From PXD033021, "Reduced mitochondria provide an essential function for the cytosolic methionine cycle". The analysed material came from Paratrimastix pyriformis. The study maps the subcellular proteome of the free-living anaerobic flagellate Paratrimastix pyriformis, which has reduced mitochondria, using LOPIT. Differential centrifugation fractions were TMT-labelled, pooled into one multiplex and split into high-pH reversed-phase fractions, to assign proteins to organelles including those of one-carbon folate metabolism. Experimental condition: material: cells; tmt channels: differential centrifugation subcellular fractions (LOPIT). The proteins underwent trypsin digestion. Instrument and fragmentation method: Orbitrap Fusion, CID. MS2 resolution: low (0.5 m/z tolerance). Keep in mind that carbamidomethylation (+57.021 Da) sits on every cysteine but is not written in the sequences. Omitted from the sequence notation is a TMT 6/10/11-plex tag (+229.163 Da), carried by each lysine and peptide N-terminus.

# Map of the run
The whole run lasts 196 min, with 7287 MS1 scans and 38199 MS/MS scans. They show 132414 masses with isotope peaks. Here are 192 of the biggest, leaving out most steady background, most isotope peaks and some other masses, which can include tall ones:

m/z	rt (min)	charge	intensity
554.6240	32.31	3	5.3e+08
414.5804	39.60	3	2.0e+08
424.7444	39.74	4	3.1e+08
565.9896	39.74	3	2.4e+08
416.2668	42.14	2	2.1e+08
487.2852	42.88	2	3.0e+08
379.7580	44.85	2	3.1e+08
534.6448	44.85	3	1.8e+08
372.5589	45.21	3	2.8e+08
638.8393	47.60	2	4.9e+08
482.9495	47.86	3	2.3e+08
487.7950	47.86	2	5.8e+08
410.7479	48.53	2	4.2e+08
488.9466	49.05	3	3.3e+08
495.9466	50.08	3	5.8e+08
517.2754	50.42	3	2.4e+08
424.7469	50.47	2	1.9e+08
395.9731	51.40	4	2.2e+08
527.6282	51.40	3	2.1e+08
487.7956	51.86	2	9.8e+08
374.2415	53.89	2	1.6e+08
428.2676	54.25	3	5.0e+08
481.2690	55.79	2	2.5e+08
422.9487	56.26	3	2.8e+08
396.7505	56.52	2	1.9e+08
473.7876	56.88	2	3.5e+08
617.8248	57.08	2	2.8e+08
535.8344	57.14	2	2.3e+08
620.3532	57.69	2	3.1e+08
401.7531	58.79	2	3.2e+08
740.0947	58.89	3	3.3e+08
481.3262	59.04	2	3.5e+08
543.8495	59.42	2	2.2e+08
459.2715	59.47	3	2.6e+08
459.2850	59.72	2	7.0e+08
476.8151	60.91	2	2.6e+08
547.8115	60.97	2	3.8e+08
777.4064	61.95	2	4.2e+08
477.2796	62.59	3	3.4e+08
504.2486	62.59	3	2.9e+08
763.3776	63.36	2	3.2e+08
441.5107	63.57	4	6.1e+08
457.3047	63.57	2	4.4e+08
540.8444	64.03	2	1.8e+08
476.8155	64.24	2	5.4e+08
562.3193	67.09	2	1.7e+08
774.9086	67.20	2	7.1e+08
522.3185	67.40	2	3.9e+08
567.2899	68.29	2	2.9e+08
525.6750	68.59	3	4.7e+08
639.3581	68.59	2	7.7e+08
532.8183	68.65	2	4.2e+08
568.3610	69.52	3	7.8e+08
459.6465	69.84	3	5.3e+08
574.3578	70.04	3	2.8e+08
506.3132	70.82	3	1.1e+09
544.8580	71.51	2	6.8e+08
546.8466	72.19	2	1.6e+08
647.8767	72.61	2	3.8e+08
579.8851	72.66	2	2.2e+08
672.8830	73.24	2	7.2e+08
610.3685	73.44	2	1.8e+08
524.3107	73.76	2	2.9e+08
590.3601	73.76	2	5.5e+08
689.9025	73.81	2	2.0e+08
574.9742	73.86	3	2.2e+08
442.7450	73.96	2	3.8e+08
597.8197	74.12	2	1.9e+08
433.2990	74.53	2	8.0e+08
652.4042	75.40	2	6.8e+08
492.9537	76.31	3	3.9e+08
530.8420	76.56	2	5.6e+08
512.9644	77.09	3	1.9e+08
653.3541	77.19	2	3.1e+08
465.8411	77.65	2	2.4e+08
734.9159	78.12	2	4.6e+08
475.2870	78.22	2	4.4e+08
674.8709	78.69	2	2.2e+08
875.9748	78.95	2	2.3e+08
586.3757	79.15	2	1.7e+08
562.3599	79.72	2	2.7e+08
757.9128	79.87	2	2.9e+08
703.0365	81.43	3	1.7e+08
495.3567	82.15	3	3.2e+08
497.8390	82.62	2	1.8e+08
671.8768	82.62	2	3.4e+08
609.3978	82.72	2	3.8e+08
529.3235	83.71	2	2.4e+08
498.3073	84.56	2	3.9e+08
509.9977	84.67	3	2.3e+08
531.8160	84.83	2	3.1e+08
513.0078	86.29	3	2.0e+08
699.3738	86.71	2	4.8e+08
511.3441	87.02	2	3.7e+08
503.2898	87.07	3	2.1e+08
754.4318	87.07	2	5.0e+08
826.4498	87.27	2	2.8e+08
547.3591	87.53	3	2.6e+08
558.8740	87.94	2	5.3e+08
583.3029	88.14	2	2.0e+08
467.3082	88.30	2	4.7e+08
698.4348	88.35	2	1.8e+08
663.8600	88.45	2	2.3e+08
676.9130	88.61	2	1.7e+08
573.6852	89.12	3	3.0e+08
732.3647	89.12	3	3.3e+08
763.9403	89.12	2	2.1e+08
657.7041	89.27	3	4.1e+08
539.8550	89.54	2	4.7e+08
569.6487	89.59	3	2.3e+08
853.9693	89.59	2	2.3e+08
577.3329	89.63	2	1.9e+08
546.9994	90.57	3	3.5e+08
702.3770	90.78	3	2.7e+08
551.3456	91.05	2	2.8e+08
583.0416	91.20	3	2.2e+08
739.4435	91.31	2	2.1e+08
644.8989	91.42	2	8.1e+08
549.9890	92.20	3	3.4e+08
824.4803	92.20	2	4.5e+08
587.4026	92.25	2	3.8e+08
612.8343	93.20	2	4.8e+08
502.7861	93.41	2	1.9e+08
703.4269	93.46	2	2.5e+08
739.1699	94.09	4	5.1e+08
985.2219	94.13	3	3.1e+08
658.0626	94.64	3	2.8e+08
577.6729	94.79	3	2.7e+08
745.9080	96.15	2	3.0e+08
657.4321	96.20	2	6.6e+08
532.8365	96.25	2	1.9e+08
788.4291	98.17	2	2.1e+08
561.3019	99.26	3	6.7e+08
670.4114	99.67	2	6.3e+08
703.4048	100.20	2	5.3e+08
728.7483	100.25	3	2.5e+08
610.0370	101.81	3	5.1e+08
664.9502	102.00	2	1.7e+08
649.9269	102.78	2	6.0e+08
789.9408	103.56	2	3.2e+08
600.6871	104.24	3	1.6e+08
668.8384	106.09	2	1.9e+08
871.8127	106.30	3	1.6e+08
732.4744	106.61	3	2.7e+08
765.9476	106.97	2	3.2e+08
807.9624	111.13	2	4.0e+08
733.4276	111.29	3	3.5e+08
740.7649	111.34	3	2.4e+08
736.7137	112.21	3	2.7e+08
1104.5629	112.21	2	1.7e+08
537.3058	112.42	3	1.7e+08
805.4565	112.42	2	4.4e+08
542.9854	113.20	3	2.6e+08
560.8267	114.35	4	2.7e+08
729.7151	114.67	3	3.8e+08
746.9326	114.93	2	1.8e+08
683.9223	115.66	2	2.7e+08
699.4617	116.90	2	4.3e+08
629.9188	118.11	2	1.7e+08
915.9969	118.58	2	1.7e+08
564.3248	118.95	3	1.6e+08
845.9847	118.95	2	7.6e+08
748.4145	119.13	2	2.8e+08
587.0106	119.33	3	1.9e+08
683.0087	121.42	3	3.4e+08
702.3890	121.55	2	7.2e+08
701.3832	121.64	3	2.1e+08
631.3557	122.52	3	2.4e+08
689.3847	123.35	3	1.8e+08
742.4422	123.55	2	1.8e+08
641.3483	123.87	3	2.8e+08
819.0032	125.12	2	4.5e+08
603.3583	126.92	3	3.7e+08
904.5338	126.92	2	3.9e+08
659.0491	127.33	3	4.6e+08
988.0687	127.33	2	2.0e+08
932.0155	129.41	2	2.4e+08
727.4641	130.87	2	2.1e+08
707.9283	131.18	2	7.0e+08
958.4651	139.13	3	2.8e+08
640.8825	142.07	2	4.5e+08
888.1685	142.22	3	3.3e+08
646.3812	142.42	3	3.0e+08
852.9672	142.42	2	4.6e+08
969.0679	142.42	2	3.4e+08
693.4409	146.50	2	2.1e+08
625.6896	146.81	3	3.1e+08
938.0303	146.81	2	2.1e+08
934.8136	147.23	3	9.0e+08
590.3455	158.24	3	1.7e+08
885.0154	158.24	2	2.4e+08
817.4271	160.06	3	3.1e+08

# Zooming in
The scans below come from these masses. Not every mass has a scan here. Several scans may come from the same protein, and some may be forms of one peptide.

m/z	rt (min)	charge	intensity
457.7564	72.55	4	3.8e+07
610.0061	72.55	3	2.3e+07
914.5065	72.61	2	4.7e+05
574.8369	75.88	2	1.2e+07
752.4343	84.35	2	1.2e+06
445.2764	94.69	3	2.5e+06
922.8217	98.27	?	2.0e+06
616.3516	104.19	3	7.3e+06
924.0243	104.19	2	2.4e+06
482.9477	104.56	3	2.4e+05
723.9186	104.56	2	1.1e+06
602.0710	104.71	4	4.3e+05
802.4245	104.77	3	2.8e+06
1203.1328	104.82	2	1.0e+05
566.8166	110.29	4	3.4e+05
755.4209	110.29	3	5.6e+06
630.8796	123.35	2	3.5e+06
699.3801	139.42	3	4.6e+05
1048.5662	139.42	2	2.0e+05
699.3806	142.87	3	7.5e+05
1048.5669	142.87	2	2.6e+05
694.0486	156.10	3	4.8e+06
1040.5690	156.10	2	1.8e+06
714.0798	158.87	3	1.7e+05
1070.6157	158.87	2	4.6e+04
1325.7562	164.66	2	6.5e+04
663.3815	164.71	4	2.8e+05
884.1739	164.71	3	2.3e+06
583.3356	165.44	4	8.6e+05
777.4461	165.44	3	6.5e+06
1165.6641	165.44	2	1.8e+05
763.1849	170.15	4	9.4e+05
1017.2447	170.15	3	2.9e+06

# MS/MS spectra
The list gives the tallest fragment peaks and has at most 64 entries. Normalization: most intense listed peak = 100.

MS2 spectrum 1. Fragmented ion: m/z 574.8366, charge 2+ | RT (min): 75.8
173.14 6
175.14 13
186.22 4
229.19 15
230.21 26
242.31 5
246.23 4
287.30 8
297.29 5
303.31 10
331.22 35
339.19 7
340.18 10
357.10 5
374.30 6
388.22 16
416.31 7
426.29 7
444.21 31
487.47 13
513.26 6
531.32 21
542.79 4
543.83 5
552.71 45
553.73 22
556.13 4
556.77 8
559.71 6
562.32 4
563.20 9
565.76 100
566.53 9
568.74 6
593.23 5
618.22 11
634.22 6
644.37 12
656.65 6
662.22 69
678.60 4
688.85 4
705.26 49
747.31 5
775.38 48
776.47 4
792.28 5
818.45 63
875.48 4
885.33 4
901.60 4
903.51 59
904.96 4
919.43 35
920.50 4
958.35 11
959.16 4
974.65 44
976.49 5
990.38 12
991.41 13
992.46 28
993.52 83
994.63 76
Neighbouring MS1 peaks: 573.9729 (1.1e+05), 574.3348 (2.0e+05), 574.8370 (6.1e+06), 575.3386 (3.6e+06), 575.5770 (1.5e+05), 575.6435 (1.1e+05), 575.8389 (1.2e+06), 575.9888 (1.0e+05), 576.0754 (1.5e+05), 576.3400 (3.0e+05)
Peptide: TISMLQAR
Conf.: firm
Other contenders: none in contention
Peaks accounted for: y1 175.14; y2-NH3 229.19; y2 246.23; a1 303.31; b1 331.22; y3-NH3 357.10; y3 374.30; a2 416.31; b2-H2O 426.29; b2 444.21; y4 487.47; b3-H2O 513.26; b3 531.32; p-H2O++ 565.76; y5 618.22; b4-H2O 644.37; b4 662.22; y6 705.26; b5 775.38; b5 iso1 776.47; y7 818.45; a6 875.48; b6 903.51; b7 974.65

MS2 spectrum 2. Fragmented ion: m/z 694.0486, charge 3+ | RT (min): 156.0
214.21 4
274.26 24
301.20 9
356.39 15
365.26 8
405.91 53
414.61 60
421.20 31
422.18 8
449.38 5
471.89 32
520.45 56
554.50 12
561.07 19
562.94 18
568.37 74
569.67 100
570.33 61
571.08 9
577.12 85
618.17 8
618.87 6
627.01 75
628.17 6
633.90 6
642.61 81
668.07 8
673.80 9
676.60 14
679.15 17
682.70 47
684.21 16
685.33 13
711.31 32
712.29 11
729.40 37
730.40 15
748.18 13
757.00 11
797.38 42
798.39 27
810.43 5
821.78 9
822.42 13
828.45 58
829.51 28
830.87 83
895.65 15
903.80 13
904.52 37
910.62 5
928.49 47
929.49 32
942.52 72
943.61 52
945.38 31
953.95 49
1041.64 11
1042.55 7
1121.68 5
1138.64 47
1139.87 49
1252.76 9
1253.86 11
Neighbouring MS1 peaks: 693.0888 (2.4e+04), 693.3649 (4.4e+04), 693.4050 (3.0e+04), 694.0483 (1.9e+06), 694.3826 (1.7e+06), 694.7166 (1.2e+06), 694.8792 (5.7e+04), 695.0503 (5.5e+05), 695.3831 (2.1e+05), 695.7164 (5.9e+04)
Peptide: ALPMSVNPIMTQFFVR
Conf.: firm
Other contenders: none in contention
Peaks accounted for: y2 274.26; b1 301.20; b5++ 365.26; y3 421.20; y3 iso1 422.18; b8++ 520.45; y9-H2O++ 561.07; y4 568.37; y9++ 569.67; b9++ 577.12; y10++ 627.01; b10++ 642.61; y11++ 676.60; b5 729.40; b5 iso1 730.40; b12-H2O++ 748.18; b12++ 757.00; y6 797.38; y6 iso1 798.39; b6-H2O 810.43; b6 828.45; b6 iso1 829.51; b13++ 830.87; y7-H2O 910.62; y7 928.49; y7 iso1 929.49; b7 942.52; b7 iso1 943.61; b15++ 953.95; y8 1041.64; y8 iso1 1042.55; y9-NH3 1121.68; y9 1138.64; y10 1252.76

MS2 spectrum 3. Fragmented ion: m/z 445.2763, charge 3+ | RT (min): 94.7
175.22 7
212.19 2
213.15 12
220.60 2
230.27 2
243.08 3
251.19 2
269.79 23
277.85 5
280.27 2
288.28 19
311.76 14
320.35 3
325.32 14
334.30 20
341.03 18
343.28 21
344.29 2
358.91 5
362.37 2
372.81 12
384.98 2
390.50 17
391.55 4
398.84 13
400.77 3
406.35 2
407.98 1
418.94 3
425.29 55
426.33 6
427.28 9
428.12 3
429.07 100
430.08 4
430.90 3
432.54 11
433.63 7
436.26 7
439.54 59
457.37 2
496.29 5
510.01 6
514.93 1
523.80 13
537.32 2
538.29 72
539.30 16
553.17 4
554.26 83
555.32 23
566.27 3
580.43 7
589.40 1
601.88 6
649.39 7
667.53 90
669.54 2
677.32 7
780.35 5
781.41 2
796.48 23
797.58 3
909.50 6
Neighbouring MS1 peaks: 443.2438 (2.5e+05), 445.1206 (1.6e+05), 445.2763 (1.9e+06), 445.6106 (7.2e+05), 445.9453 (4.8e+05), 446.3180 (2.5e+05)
Peptide: LPNIELHIR
Conf.: firm
Other contenders: none in contention
Peaks accounted for: y1 175.22; y3++ 213.15; y4++ 269.79; y2 288.28; y5++ or b4++ 334.30; b1 343.28; b5++ 398.84; y3 425.29; y3 iso1 426.33; p-H2O+++ 439.54; y8++ 496.29; b7++ 523.80; b3-NH3 537.32; y4 538.29; y4 iso1 539.30; b3 554.26; b3 iso1 555.32; b8++ 580.43; b4 or y5 667.53; b5 796.48; b5 iso1 797.58; b6 909.50

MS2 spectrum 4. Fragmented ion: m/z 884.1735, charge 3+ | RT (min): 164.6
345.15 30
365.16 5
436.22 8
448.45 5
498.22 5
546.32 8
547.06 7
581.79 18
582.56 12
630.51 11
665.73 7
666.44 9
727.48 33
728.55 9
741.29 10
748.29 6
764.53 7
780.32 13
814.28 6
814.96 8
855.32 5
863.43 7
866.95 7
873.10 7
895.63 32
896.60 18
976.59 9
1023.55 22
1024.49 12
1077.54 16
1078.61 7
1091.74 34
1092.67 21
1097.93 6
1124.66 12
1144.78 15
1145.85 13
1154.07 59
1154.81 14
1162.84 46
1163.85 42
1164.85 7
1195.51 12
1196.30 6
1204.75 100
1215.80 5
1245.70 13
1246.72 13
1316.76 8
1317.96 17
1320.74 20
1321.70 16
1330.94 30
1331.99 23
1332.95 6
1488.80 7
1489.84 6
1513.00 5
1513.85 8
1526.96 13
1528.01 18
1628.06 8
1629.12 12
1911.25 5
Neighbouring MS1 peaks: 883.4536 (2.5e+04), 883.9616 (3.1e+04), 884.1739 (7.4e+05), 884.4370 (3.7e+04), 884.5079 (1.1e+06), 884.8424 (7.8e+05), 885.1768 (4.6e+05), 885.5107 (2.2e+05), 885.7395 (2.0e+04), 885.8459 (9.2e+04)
Peptide: LTLGLPAPVAPAPVTPANPDAITPQ
Conf.: good
Other contenders: none in contention
Peaks accounted for: y3 345.15; b7++ 448.45; b11++ 630.51; b5 727.48; b5 iso1 728.55; y7 741.29; y8 855.32; b7 895.63; b7 iso1 896.60; y10 1023.55; y10 iso1 1024.49; b9 1091.74; b9 iso1 1092.67; y11 1124.66; b10-H2O or b22-H2O++ 1144.78; b22++ 1154.07; b10 1162.84; b10 iso1 1163.85; b23-H2O++ 1195.51; y13 1320.74; y13 iso1 1321.70; b12 1330.94; b12 iso1 1331.99; y15 1488.80; y15 iso1 1489.84; b14 1526.96; b15 1628.06

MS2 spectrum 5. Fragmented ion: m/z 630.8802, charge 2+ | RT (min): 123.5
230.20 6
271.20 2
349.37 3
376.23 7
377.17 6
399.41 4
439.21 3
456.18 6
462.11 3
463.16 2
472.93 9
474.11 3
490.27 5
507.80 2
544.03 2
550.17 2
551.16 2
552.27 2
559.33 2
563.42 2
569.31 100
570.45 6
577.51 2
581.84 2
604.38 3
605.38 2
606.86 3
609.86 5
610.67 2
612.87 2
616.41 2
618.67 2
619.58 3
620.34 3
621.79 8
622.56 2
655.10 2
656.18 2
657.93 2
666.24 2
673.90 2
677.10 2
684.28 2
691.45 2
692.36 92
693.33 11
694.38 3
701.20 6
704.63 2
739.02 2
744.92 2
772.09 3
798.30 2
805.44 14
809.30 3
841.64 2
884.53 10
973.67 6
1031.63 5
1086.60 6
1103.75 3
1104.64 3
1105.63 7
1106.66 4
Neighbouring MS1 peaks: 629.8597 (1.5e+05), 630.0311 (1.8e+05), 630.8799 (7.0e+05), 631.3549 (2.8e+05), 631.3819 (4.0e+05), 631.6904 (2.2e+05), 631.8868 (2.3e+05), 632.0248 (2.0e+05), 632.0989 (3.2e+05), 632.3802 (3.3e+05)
Peptide: FLSDLPALR
Conf.: firm
Other contenders: none in contention
Peaks accounted for: y4-NH3 439.21; y4 456.18; b2 490.27; y5 569.31; y5 iso1 570.45; p-H2O++ 621.79; y6 684.28; b4 692.36; b4 iso1 693.33; b5 805.44; y8 884.53; b8 1086.60

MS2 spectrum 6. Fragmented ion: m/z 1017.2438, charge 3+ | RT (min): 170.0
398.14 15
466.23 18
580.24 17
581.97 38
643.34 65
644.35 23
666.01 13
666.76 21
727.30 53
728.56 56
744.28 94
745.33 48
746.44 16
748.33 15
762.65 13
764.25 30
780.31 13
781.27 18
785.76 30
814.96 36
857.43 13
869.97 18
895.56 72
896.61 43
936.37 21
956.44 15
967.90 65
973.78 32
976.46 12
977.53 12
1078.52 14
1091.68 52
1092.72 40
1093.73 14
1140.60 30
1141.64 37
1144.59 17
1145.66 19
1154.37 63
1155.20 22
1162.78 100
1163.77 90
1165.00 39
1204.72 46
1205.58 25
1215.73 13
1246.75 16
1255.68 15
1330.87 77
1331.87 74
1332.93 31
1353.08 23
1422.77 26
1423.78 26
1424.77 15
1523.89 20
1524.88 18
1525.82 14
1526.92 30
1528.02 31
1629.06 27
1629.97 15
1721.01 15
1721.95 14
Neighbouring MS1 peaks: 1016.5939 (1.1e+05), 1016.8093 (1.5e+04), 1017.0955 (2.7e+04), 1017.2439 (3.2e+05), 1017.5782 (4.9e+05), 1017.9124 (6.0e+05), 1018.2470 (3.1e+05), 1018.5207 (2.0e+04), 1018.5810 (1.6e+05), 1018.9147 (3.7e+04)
Compared with scan 4, the neutral mass is about 399.21 Da heavier. Shared peaks include that scan's b7, b9, b10, b12 and b14. Moved by the same mass: that scan's y3 to 744.28 (y7 here), y7 to 1140.60 (y11 here), y10 to 1422.77 (y14 here), y11 to 1523.89 (y15 here).
Peptide: LTLGLPAPVAPAPVTPANPDAITPQATLN
Conf.: good
Other contenders: none in contention
Peaks accounted for: b10++ 581.97; y6 643.34; y6 iso1 644.35; b12++ 666.01; y7 744.28; y7 iso1 745.33; b14++ 764.25; b15++ 814.96; y8 857.43; b7 895.56; b7 iso1 896.61; b9 1091.68; b9 iso1 1092.72; y11 1140.60; b22-H2O++ or b10-H2O 1144.59; b10 1162.78; b10 iso1 1163.77; b12 1330.87; b12 iso1 1331.87; y14 1422.77; y14 iso1 1423.78; y15 1523.89; y15 iso1 1524.88; b14 1526.92; b14 iso1 1528.02

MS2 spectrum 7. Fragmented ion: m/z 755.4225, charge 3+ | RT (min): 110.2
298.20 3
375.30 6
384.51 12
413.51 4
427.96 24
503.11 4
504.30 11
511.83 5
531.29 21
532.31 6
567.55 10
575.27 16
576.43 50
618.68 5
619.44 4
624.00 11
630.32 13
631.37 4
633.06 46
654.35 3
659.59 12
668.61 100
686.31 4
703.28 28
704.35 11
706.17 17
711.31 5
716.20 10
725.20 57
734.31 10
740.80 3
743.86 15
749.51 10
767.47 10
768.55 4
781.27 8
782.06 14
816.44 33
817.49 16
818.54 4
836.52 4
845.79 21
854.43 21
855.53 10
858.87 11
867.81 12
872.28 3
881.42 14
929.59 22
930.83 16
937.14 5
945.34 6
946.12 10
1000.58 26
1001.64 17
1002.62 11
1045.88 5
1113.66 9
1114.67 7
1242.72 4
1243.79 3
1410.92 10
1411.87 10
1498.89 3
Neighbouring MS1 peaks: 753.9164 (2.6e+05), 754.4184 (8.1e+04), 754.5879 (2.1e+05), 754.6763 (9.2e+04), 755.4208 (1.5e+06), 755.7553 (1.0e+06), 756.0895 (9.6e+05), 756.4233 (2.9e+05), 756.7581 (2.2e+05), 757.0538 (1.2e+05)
Peptide: TAEVHSPAEIAILQAELSR
Conf.: firm
Other contenders: none in contention
Peaks accounted for: y3 375.30; b5++ 384.51; b6++ 427.96; y4 504.30; b8++ 511.83; b3 531.29; b3 iso1 532.31; b9-H2O++ 567.55; y5 575.27; b9++ 576.43; b10-H2O++ 624.00; b4 630.32; b4 iso1 631.37; b10++ 633.06; b11-H2O++ 659.59; b11++ 668.61; y6-NH3 686.31; y6 703.28; y6 iso1 704.35; y13++ 706.17; b12++ 725.20; b5 767.47; b5 iso1 768.55; b13++ 781.27; y7 816.44; y7 iso1 817.49; b14++ 845.79; b6 854.43; b6 iso1 855.53; y16++ 867.81; b15++ 881.42; y8 929.59; y9 1000.58; y9 iso1 1001.64; y10 1113.66; y10 iso1 1114.67; y11 1242.72; y11 iso1 1243.79; y13 1410.92; y13 iso1 1411.87

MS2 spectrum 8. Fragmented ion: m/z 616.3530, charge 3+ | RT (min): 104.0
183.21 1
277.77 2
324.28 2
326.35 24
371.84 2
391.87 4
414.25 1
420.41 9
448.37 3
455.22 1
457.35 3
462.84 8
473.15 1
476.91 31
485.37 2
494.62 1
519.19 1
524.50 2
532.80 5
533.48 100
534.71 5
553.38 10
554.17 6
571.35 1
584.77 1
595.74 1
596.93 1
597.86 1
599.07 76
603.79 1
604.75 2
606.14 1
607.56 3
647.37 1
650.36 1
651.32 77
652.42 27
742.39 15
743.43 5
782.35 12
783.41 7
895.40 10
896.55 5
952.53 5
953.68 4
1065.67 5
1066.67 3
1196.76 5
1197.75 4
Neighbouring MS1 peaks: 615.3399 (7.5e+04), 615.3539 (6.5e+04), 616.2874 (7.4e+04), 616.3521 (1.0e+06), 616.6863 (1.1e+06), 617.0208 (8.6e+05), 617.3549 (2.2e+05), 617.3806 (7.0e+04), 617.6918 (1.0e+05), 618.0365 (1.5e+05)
Peptide: ALAEQPILMPPPGQR
Conf.: firm
Other contenders: none in contention
Peaks accounted for: y6++ 326.35; y7++ 391.87; b2 414.25; b6++ 420.41; y8++ 448.37; b7++ 476.91; b3 485.37; b8++ 533.48; y10++ 553.38; b9++ 599.07; y6 651.32; y6 iso1 652.42; b5 742.39; b5 iso1 743.43; y7 782.35; y7 iso1 783.41; y8 895.40; y8 iso1 896.55; b7 952.53; b7 iso1 953.68; b8 1065.67; b8 iso1 1066.67; b9 1196.76; b9 iso1 1197.75

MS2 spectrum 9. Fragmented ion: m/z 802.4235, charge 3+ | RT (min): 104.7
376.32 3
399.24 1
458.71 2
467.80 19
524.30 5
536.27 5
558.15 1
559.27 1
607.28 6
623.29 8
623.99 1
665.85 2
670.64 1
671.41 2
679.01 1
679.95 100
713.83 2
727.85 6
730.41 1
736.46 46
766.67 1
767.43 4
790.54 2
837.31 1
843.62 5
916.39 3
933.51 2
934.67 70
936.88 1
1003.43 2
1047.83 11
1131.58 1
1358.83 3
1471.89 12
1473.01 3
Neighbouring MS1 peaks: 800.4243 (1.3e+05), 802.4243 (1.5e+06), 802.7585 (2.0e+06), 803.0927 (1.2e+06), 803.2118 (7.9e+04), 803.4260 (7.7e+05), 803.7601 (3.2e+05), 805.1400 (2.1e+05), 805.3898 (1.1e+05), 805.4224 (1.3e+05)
Peptide: QAETALCQNLLPTEACK
Conf.: firm
Other contenders: none in contention
Peaks accounted for: y1 376.32; y6++ 467.80; y7++ 524.30; y2 536.27; y3 607.28; b9++ 623.29; b10++ 679.95; y4 736.46; b6 843.62; y6 934.67; y7 1047.83; b8 1131.58; b10 1358.83; b11 1471.89; b11 iso1 1473.01

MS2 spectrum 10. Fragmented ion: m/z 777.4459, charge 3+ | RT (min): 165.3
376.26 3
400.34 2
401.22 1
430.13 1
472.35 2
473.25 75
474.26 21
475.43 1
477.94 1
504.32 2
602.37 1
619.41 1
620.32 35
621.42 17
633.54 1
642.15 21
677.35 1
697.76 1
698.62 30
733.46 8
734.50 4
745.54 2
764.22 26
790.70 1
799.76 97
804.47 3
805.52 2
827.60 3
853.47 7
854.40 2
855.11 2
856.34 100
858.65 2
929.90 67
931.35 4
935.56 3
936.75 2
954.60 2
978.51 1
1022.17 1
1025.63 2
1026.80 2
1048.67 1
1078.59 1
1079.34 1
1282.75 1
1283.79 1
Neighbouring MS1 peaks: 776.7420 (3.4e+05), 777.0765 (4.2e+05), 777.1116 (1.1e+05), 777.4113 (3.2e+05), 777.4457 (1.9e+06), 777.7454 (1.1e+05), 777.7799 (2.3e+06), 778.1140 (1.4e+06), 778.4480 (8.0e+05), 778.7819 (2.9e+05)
Peptide: GLPQDITAQEIMALFPK
Conf.: firm
Other contenders: none in contention
Peaks accounted for: y1 376.26; y2 473.25; y2 iso1 474.26; b8-H2O++ 504.32; y3 620.32; y3 iso1 621.42; b10++ 642.15; b11++ 698.62; y4 733.46; y4 iso1 734.50; b12++ 764.22; b13++ 799.76; y5 804.47; y5 iso1 805.52; b14++ 856.34; b15++ 929.90; y6 935.56; y6 iso1 936.75; b8 1025.63; b8 iso1 1026.80

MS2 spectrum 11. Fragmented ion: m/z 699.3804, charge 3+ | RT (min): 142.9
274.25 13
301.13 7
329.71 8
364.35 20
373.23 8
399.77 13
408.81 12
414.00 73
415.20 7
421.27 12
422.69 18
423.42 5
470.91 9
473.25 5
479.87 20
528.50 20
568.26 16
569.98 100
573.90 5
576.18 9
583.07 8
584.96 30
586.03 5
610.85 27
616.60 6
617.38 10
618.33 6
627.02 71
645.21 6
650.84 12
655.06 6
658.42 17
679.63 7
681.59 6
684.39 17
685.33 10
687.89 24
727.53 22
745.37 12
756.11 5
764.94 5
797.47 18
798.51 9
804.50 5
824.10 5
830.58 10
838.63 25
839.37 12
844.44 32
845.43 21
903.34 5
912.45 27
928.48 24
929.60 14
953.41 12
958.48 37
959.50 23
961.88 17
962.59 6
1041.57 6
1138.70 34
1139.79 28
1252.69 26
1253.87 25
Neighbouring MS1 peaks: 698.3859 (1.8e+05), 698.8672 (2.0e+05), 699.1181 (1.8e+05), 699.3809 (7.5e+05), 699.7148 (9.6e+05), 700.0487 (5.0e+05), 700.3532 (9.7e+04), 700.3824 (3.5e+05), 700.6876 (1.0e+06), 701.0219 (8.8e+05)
Compared with scan 2, the neutral mass is about 16.00 Da heavier. Recurring here: scan 2's y4, y6, y7, y8, y9, y9++, y10 and y10++. Shifted by that mass, divided by the ion's charge: scan 2's b5 to 745.37, b6 to 844.44, b7 to 958.48, b8++ to 528.50, b9++ to 584.96.
Peptide: ALPM(+15.99)SVNPIMTQFFVR
Conf.: firm
Other contenders: none in contention
Peaks accounted for: y2 274.25; b1 301.13; y3 421.27; b8++ 528.50; y4 568.26; y9++ 569.98; b9++ 584.96; y10++ 627.02; b10++ 650.84; b4 658.42; b5 745.37; b12-H2O++ 756.11; b12++ 764.94; y6 797.47; y6 iso1 798.51; b13++ 838.63; b6 844.44; b6 iso1 845.43; b14++ 912.45; y7 928.48; y7 iso1 929.60; b7 958.48; b7 iso1 959.50; b15++ 961.88; y8 1041.57; y9 1138.70; y9 iso1 1139.79; y10 1252.69; y10 iso1 1253.87

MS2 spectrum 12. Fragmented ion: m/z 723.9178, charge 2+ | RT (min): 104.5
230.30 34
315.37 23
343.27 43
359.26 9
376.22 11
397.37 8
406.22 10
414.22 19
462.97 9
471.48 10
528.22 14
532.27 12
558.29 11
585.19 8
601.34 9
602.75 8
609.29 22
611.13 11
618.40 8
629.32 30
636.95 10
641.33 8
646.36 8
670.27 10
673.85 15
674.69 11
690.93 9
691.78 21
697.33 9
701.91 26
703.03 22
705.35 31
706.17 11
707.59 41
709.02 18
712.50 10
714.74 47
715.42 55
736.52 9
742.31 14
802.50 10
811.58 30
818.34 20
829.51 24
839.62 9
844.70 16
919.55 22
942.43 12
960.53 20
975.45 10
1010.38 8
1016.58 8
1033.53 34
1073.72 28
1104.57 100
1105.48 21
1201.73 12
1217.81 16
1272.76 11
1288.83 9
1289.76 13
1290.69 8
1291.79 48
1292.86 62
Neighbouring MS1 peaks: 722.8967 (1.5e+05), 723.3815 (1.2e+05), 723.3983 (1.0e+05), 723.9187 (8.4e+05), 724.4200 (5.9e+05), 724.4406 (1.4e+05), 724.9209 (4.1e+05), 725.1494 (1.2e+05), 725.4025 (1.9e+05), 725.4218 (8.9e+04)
Compared with scan 1, this peptide measures about 298.16 Da heavier. Shared peaks include scan 1's y5, y6 and y7. Shifted by that mass: that scan's b1 to 629.32 (b4 here), b2 to 742.31 (b5 here), b3 to 829.51 (b6 here), b4 to 960.53 (b7 here), b5 to 1073.72 (b8 here).
Peptide: IANTISMLQAR
Conf.: firm
Other contenders: none in contention
Peaks accounted for: b1 343.27; b2 414.22; b3 528.22; a4 or y5-NH3 601.34; y5 618.40; b4 629.32; y6 705.35; y6 iso1 706.17; p-H2O++ 714.74; b5 742.31; y7 818.34; b6 829.51; y8 919.55; b7-H2O 942.43; b7 960.53; y9-NH3 1016.58; y9 1033.53; b8 1073.72; y10 1104.57; y10 iso1 1105.48; b9 1201.73; b10 1272.76

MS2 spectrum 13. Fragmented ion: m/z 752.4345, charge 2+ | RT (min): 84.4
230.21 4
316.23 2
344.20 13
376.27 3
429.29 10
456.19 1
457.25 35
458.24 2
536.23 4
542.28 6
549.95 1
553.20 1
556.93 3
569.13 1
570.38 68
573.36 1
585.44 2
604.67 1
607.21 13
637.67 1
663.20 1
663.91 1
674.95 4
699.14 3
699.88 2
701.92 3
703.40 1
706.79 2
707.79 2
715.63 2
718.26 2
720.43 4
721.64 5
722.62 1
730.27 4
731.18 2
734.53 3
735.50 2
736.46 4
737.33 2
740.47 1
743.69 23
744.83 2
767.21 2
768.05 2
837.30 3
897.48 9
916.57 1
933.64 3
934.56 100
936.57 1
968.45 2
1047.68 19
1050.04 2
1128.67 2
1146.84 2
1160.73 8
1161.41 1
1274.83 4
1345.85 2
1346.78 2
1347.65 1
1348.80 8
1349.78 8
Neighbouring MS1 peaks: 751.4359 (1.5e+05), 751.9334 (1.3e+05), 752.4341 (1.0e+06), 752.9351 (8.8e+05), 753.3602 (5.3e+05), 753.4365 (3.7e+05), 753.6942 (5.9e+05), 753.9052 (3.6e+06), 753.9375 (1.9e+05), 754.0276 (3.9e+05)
Against scan 9, this peptide measures about 901.39 Da lighter. Shared peaks include that scan's y1, y2, y3, y4, y6 and y7. Moved by the same mass: scan 9's b10 to 457.25 (b2 here), b11 to 570.38 (b3 here).
Peptide: NLLPTEACK
Conf.: firm
Other contenders: none in contention
Peaks accounted for: b1 344.20; y1 376.27; a2 429.29; b2 457.25; b2 iso1 458.24; y2 536.23; a3 542.28; b3 570.38; y3 607.21; y4 736.46; y4 iso1 737.33; p-H2O++ 743.69; y5 837.30; b6 897.48; y6 934.56; y7 1047.68; y8 1160.73

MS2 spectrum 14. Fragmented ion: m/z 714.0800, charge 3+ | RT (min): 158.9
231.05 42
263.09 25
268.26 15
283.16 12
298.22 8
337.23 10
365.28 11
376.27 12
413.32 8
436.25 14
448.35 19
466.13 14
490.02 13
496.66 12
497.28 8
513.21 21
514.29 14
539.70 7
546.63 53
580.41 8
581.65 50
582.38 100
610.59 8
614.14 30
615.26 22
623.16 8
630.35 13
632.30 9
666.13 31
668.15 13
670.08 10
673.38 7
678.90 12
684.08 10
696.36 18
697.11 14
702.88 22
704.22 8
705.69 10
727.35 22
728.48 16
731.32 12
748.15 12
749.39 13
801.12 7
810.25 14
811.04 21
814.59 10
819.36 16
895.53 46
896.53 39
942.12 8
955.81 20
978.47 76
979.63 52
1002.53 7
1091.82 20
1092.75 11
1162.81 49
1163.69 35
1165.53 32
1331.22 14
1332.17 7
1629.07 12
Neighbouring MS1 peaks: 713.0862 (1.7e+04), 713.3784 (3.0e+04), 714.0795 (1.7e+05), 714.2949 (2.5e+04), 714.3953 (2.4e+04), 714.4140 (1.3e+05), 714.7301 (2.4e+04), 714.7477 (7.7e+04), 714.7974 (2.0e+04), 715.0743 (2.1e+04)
Compared with scan 4, this peptide measures about 510.28 Da lighter. The peaks in common include that scan's b5, b7, b7++, b9, b10 and b11++. Moved by the same mass: scan 4's y7 to 231.05 (y2 here), y10 to 513.21 (y5 here), y11 to 614.14 (y6 here), y13 to 810.25 (y8 here), y15 to 978.47 (y10 here).
Peptide: LTLGLPAPVAPAPVTPANPD
Conf.: good
Other contenders: none in contention
Peaks accounted for: y2 231.05; b7++ 448.35; y5 513.21; b10++ 581.65; y6 614.14; b11++ 630.35; b12++ 666.13; y7-NH3 696.36; b5 727.35; y8 810.25; b15++ 814.59; b7 895.53; b18++ 955.81; y10 978.47; y10 iso1 979.63; b9 1091.82; b9 iso1 1092.75; b10 1162.81; b10 iso1 1163.69

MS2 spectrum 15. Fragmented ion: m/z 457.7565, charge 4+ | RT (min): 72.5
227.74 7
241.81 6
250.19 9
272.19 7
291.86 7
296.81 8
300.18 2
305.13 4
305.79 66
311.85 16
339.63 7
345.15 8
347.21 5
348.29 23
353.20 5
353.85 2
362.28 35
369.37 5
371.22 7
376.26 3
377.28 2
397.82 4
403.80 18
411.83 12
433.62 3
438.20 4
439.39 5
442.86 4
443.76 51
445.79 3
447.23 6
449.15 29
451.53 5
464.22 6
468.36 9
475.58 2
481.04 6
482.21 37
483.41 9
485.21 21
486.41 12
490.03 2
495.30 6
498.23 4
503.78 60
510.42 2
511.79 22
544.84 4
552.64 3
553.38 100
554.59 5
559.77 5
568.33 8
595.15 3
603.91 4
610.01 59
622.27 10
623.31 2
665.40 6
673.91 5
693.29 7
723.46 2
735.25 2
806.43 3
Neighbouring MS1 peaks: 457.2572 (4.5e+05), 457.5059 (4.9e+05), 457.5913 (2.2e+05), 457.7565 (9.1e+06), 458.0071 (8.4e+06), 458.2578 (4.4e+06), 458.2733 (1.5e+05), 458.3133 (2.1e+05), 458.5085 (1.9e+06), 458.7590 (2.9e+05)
Peptide: DHQIVAEIAHNVPR
Conf.: firm
Other contenders: none in contention
Peaks accounted for: y2 272.19; b3++ 305.79; y5++ 311.85; b1 345.15; b4++ 362.28; y3 371.22; y7++ 403.80; b5++ 411.83; b2-H2O 464.22; y8++ 468.36; b2 482.21; y4 485.21; y9++ 503.78; b7++ 511.79; y10++ 553.38; b8++ 568.33; b9++ 603.91; y11++ 610.01; y5 622.27; y5 iso1 623.31; y12++ 673.91; y6 693.29; y7 806.43

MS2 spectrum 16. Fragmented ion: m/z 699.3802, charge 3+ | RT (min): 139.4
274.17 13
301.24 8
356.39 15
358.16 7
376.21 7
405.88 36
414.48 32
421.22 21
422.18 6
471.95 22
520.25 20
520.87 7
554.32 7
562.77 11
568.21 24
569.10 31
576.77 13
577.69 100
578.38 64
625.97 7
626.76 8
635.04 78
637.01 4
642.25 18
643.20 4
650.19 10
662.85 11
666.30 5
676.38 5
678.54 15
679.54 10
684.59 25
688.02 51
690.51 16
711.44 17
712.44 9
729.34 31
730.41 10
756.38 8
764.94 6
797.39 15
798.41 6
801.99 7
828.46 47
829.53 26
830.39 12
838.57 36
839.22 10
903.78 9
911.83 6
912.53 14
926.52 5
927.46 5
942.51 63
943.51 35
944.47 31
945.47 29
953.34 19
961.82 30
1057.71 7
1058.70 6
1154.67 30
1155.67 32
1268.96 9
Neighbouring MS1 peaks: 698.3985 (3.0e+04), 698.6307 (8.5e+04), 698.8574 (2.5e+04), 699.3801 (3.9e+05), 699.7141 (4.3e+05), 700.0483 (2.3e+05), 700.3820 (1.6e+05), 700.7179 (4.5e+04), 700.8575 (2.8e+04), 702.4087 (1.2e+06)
Same precursor as scan 11, but 3 min earlier. A modification may sit on another residue here, which would move the fragments between the two sites. Recurring here: scan 11's b1, b12++, b13++, b15++, y2, y3, y4 and y6.
Peptide: ALPMSVNPIM(+15.99)TQFFVR
Conf.: firm
Other contenders: none in contention
Peaks accounted for: y2 274.17; b1 301.24; y3 421.22; y3 iso1 422.18; b7++ 471.95; b8++ or y8-H2O++ 520.25; y4 568.21; b9++ 576.77; y9++ 577.69; y10-H2O++ 625.97; y10++ 635.04; b4 642.25; b4 iso1 643.20; b10++ 650.19; y11++ 684.59; b5-H2O 711.44; b5-H2O iso1 712.44; b5 729.34; b5 iso1 730.41; b12++ 764.94; y6 797.39; y6 iso1 798.41; b6 828.46; b6 iso1 829.53; b13++ 838.57; b14++ 911.83; y7-H2O 926.52; b7 942.51; b7 iso1 943.51; b15++ 961.82; y8 1057.71; y9 1154.67

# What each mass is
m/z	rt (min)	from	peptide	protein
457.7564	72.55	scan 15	DHQIVAEIAHNVPR	Ribosome production factor 1 (A0ABQ8UI52)
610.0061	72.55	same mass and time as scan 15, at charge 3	DHQIVAEIAHNVPR	Ribosome production factor 1 (A0ABQ8UI52)
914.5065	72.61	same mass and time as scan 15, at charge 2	DHQIVAEIAHNVPR	Ribosome production factor 1 (A0ABQ8UI52)
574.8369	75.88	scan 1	TISMLQAR	Ribosome production factor 1 (A0ABQ8UI52)
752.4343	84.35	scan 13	NLLPTEACK	Ribosome production factor 1 (A0ABQ8UI52)
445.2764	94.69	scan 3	LPNIELHIR	Ribosome production factor 1 (A0ABQ8UI52)
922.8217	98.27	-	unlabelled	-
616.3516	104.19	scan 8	ALAEQPILMPPPGQR	Ribosome production factor 1 (A0ABQ8UI52)
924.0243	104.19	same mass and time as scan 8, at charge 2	ALAEQPILMPPPGQR	Ribosome production factor 1 (A0ABQ8UI52)
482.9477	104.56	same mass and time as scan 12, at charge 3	IANTISMLQAR	Ribosome production factor 1 (A0ABQ8UI52)
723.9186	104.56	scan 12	IANTISMLQAR	Ribosome production factor 1 (A0ABQ8UI52)
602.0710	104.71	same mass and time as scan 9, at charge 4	QAETALCQNLLPTEACK	Ribosome production factor 1 (A0ABQ8UI52)
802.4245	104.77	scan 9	QAETALCQNLLPTEACK	Ribosome production factor 1 (A0ABQ8UI52)
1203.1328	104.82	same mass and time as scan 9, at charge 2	QAETALCQNLLPTEACK	Ribosome production factor 1 (A0ABQ8UI52)
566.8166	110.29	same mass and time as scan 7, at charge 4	TAEVHSPAEIAILQAELSR	Ribosome production factor 1 (A0ABQ8UI52)
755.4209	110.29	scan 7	TAEVHSPAEIAILQAELSR	Ribosome production factor 1 (A0ABQ8UI52)
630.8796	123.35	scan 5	FLSDLPALR	Ribosome production factor 1 (A0ABQ8UI52)
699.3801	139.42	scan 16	ALPMSVNPIM(+15.99)TQFFVR	Ribosome production factor 1 (A0ABQ8UI52)
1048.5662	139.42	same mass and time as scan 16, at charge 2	ALPMSVNPIM(+15.99)TQFFVR	Ribosome production factor 1 (A0ABQ8UI52)
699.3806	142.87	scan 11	ALPM(+15.99)SVNPIMTQFFVR	Ribosome production factor 1 (A0ABQ8UI52)
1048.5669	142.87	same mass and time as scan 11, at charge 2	ALPM(+15.99)SVNPIMTQFFVR	Ribosome production factor 1 (A0ABQ8UI52)
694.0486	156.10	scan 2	ALPMSVNPIMTQFFVR	Ribosome production factor 1 (A0ABQ8UI52)
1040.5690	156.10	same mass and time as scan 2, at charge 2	ALPMSVNPIMTQFFVR	Ribosome production factor 1 (A0ABQ8UI52)
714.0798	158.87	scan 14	LTLGLPAPVAPAPVTPANPD	Ribosome production factor 1 (A0ABQ8UI52)
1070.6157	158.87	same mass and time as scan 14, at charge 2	LTLGLPAPVAPAPVTPANPD	Ribosome production factor 1 (A0ABQ8UI52)
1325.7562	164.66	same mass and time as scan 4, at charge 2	LTLGLPAPVAPAPVTPANPDAITPQ	Ribosome production factor 1 (A0ABQ8UI52)
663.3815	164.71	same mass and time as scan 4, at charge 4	LTLGLPAPVAPAPVTPANPDAITPQ	Ribosome production factor 1 (A0ABQ8UI52)
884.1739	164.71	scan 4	LTLGLPAPVAPAPVTPANPDAITPQ	Ribosome production factor 1 (A0ABQ8UI52)
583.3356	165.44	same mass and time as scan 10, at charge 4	GLPQDITAQEIMALFPK	Ribosome production factor 1 (A0ABQ8UI52)
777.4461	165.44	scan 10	GLPQDITAQEIMALFPK	Ribosome production factor 1 (A0ABQ8UI52)
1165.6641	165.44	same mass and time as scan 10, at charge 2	GLPQDITAQEIMALFPK	Ribosome production factor 1 (A0ABQ8UI52)
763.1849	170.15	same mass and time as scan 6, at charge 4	LTLGLPAPVAPAPVTPANPDAITPQATLN	Ribosome production factor 1 (A0ABQ8UI52)
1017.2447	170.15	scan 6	LTLGLPAPVAPAPVTPANPDAITPQATLN	Ribosome production factor 1 (A0ABQ8UI52)

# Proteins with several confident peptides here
- Scans 1, 2, 3, 4, 5, 6, 7, 8, 9, 10, 11, 12, 13, 14, 15 and 16: 14 peptides of Ribosome production factor 1 (PAPYR_6219, A0ABQ8UI52). These scans cover residues 754-764, 793-809, 865-883, 899-913, 938-946, 1016-1032, 1080-1108, 1111-1124, 1253-1261 and 1287-1302 of its 1488 residues.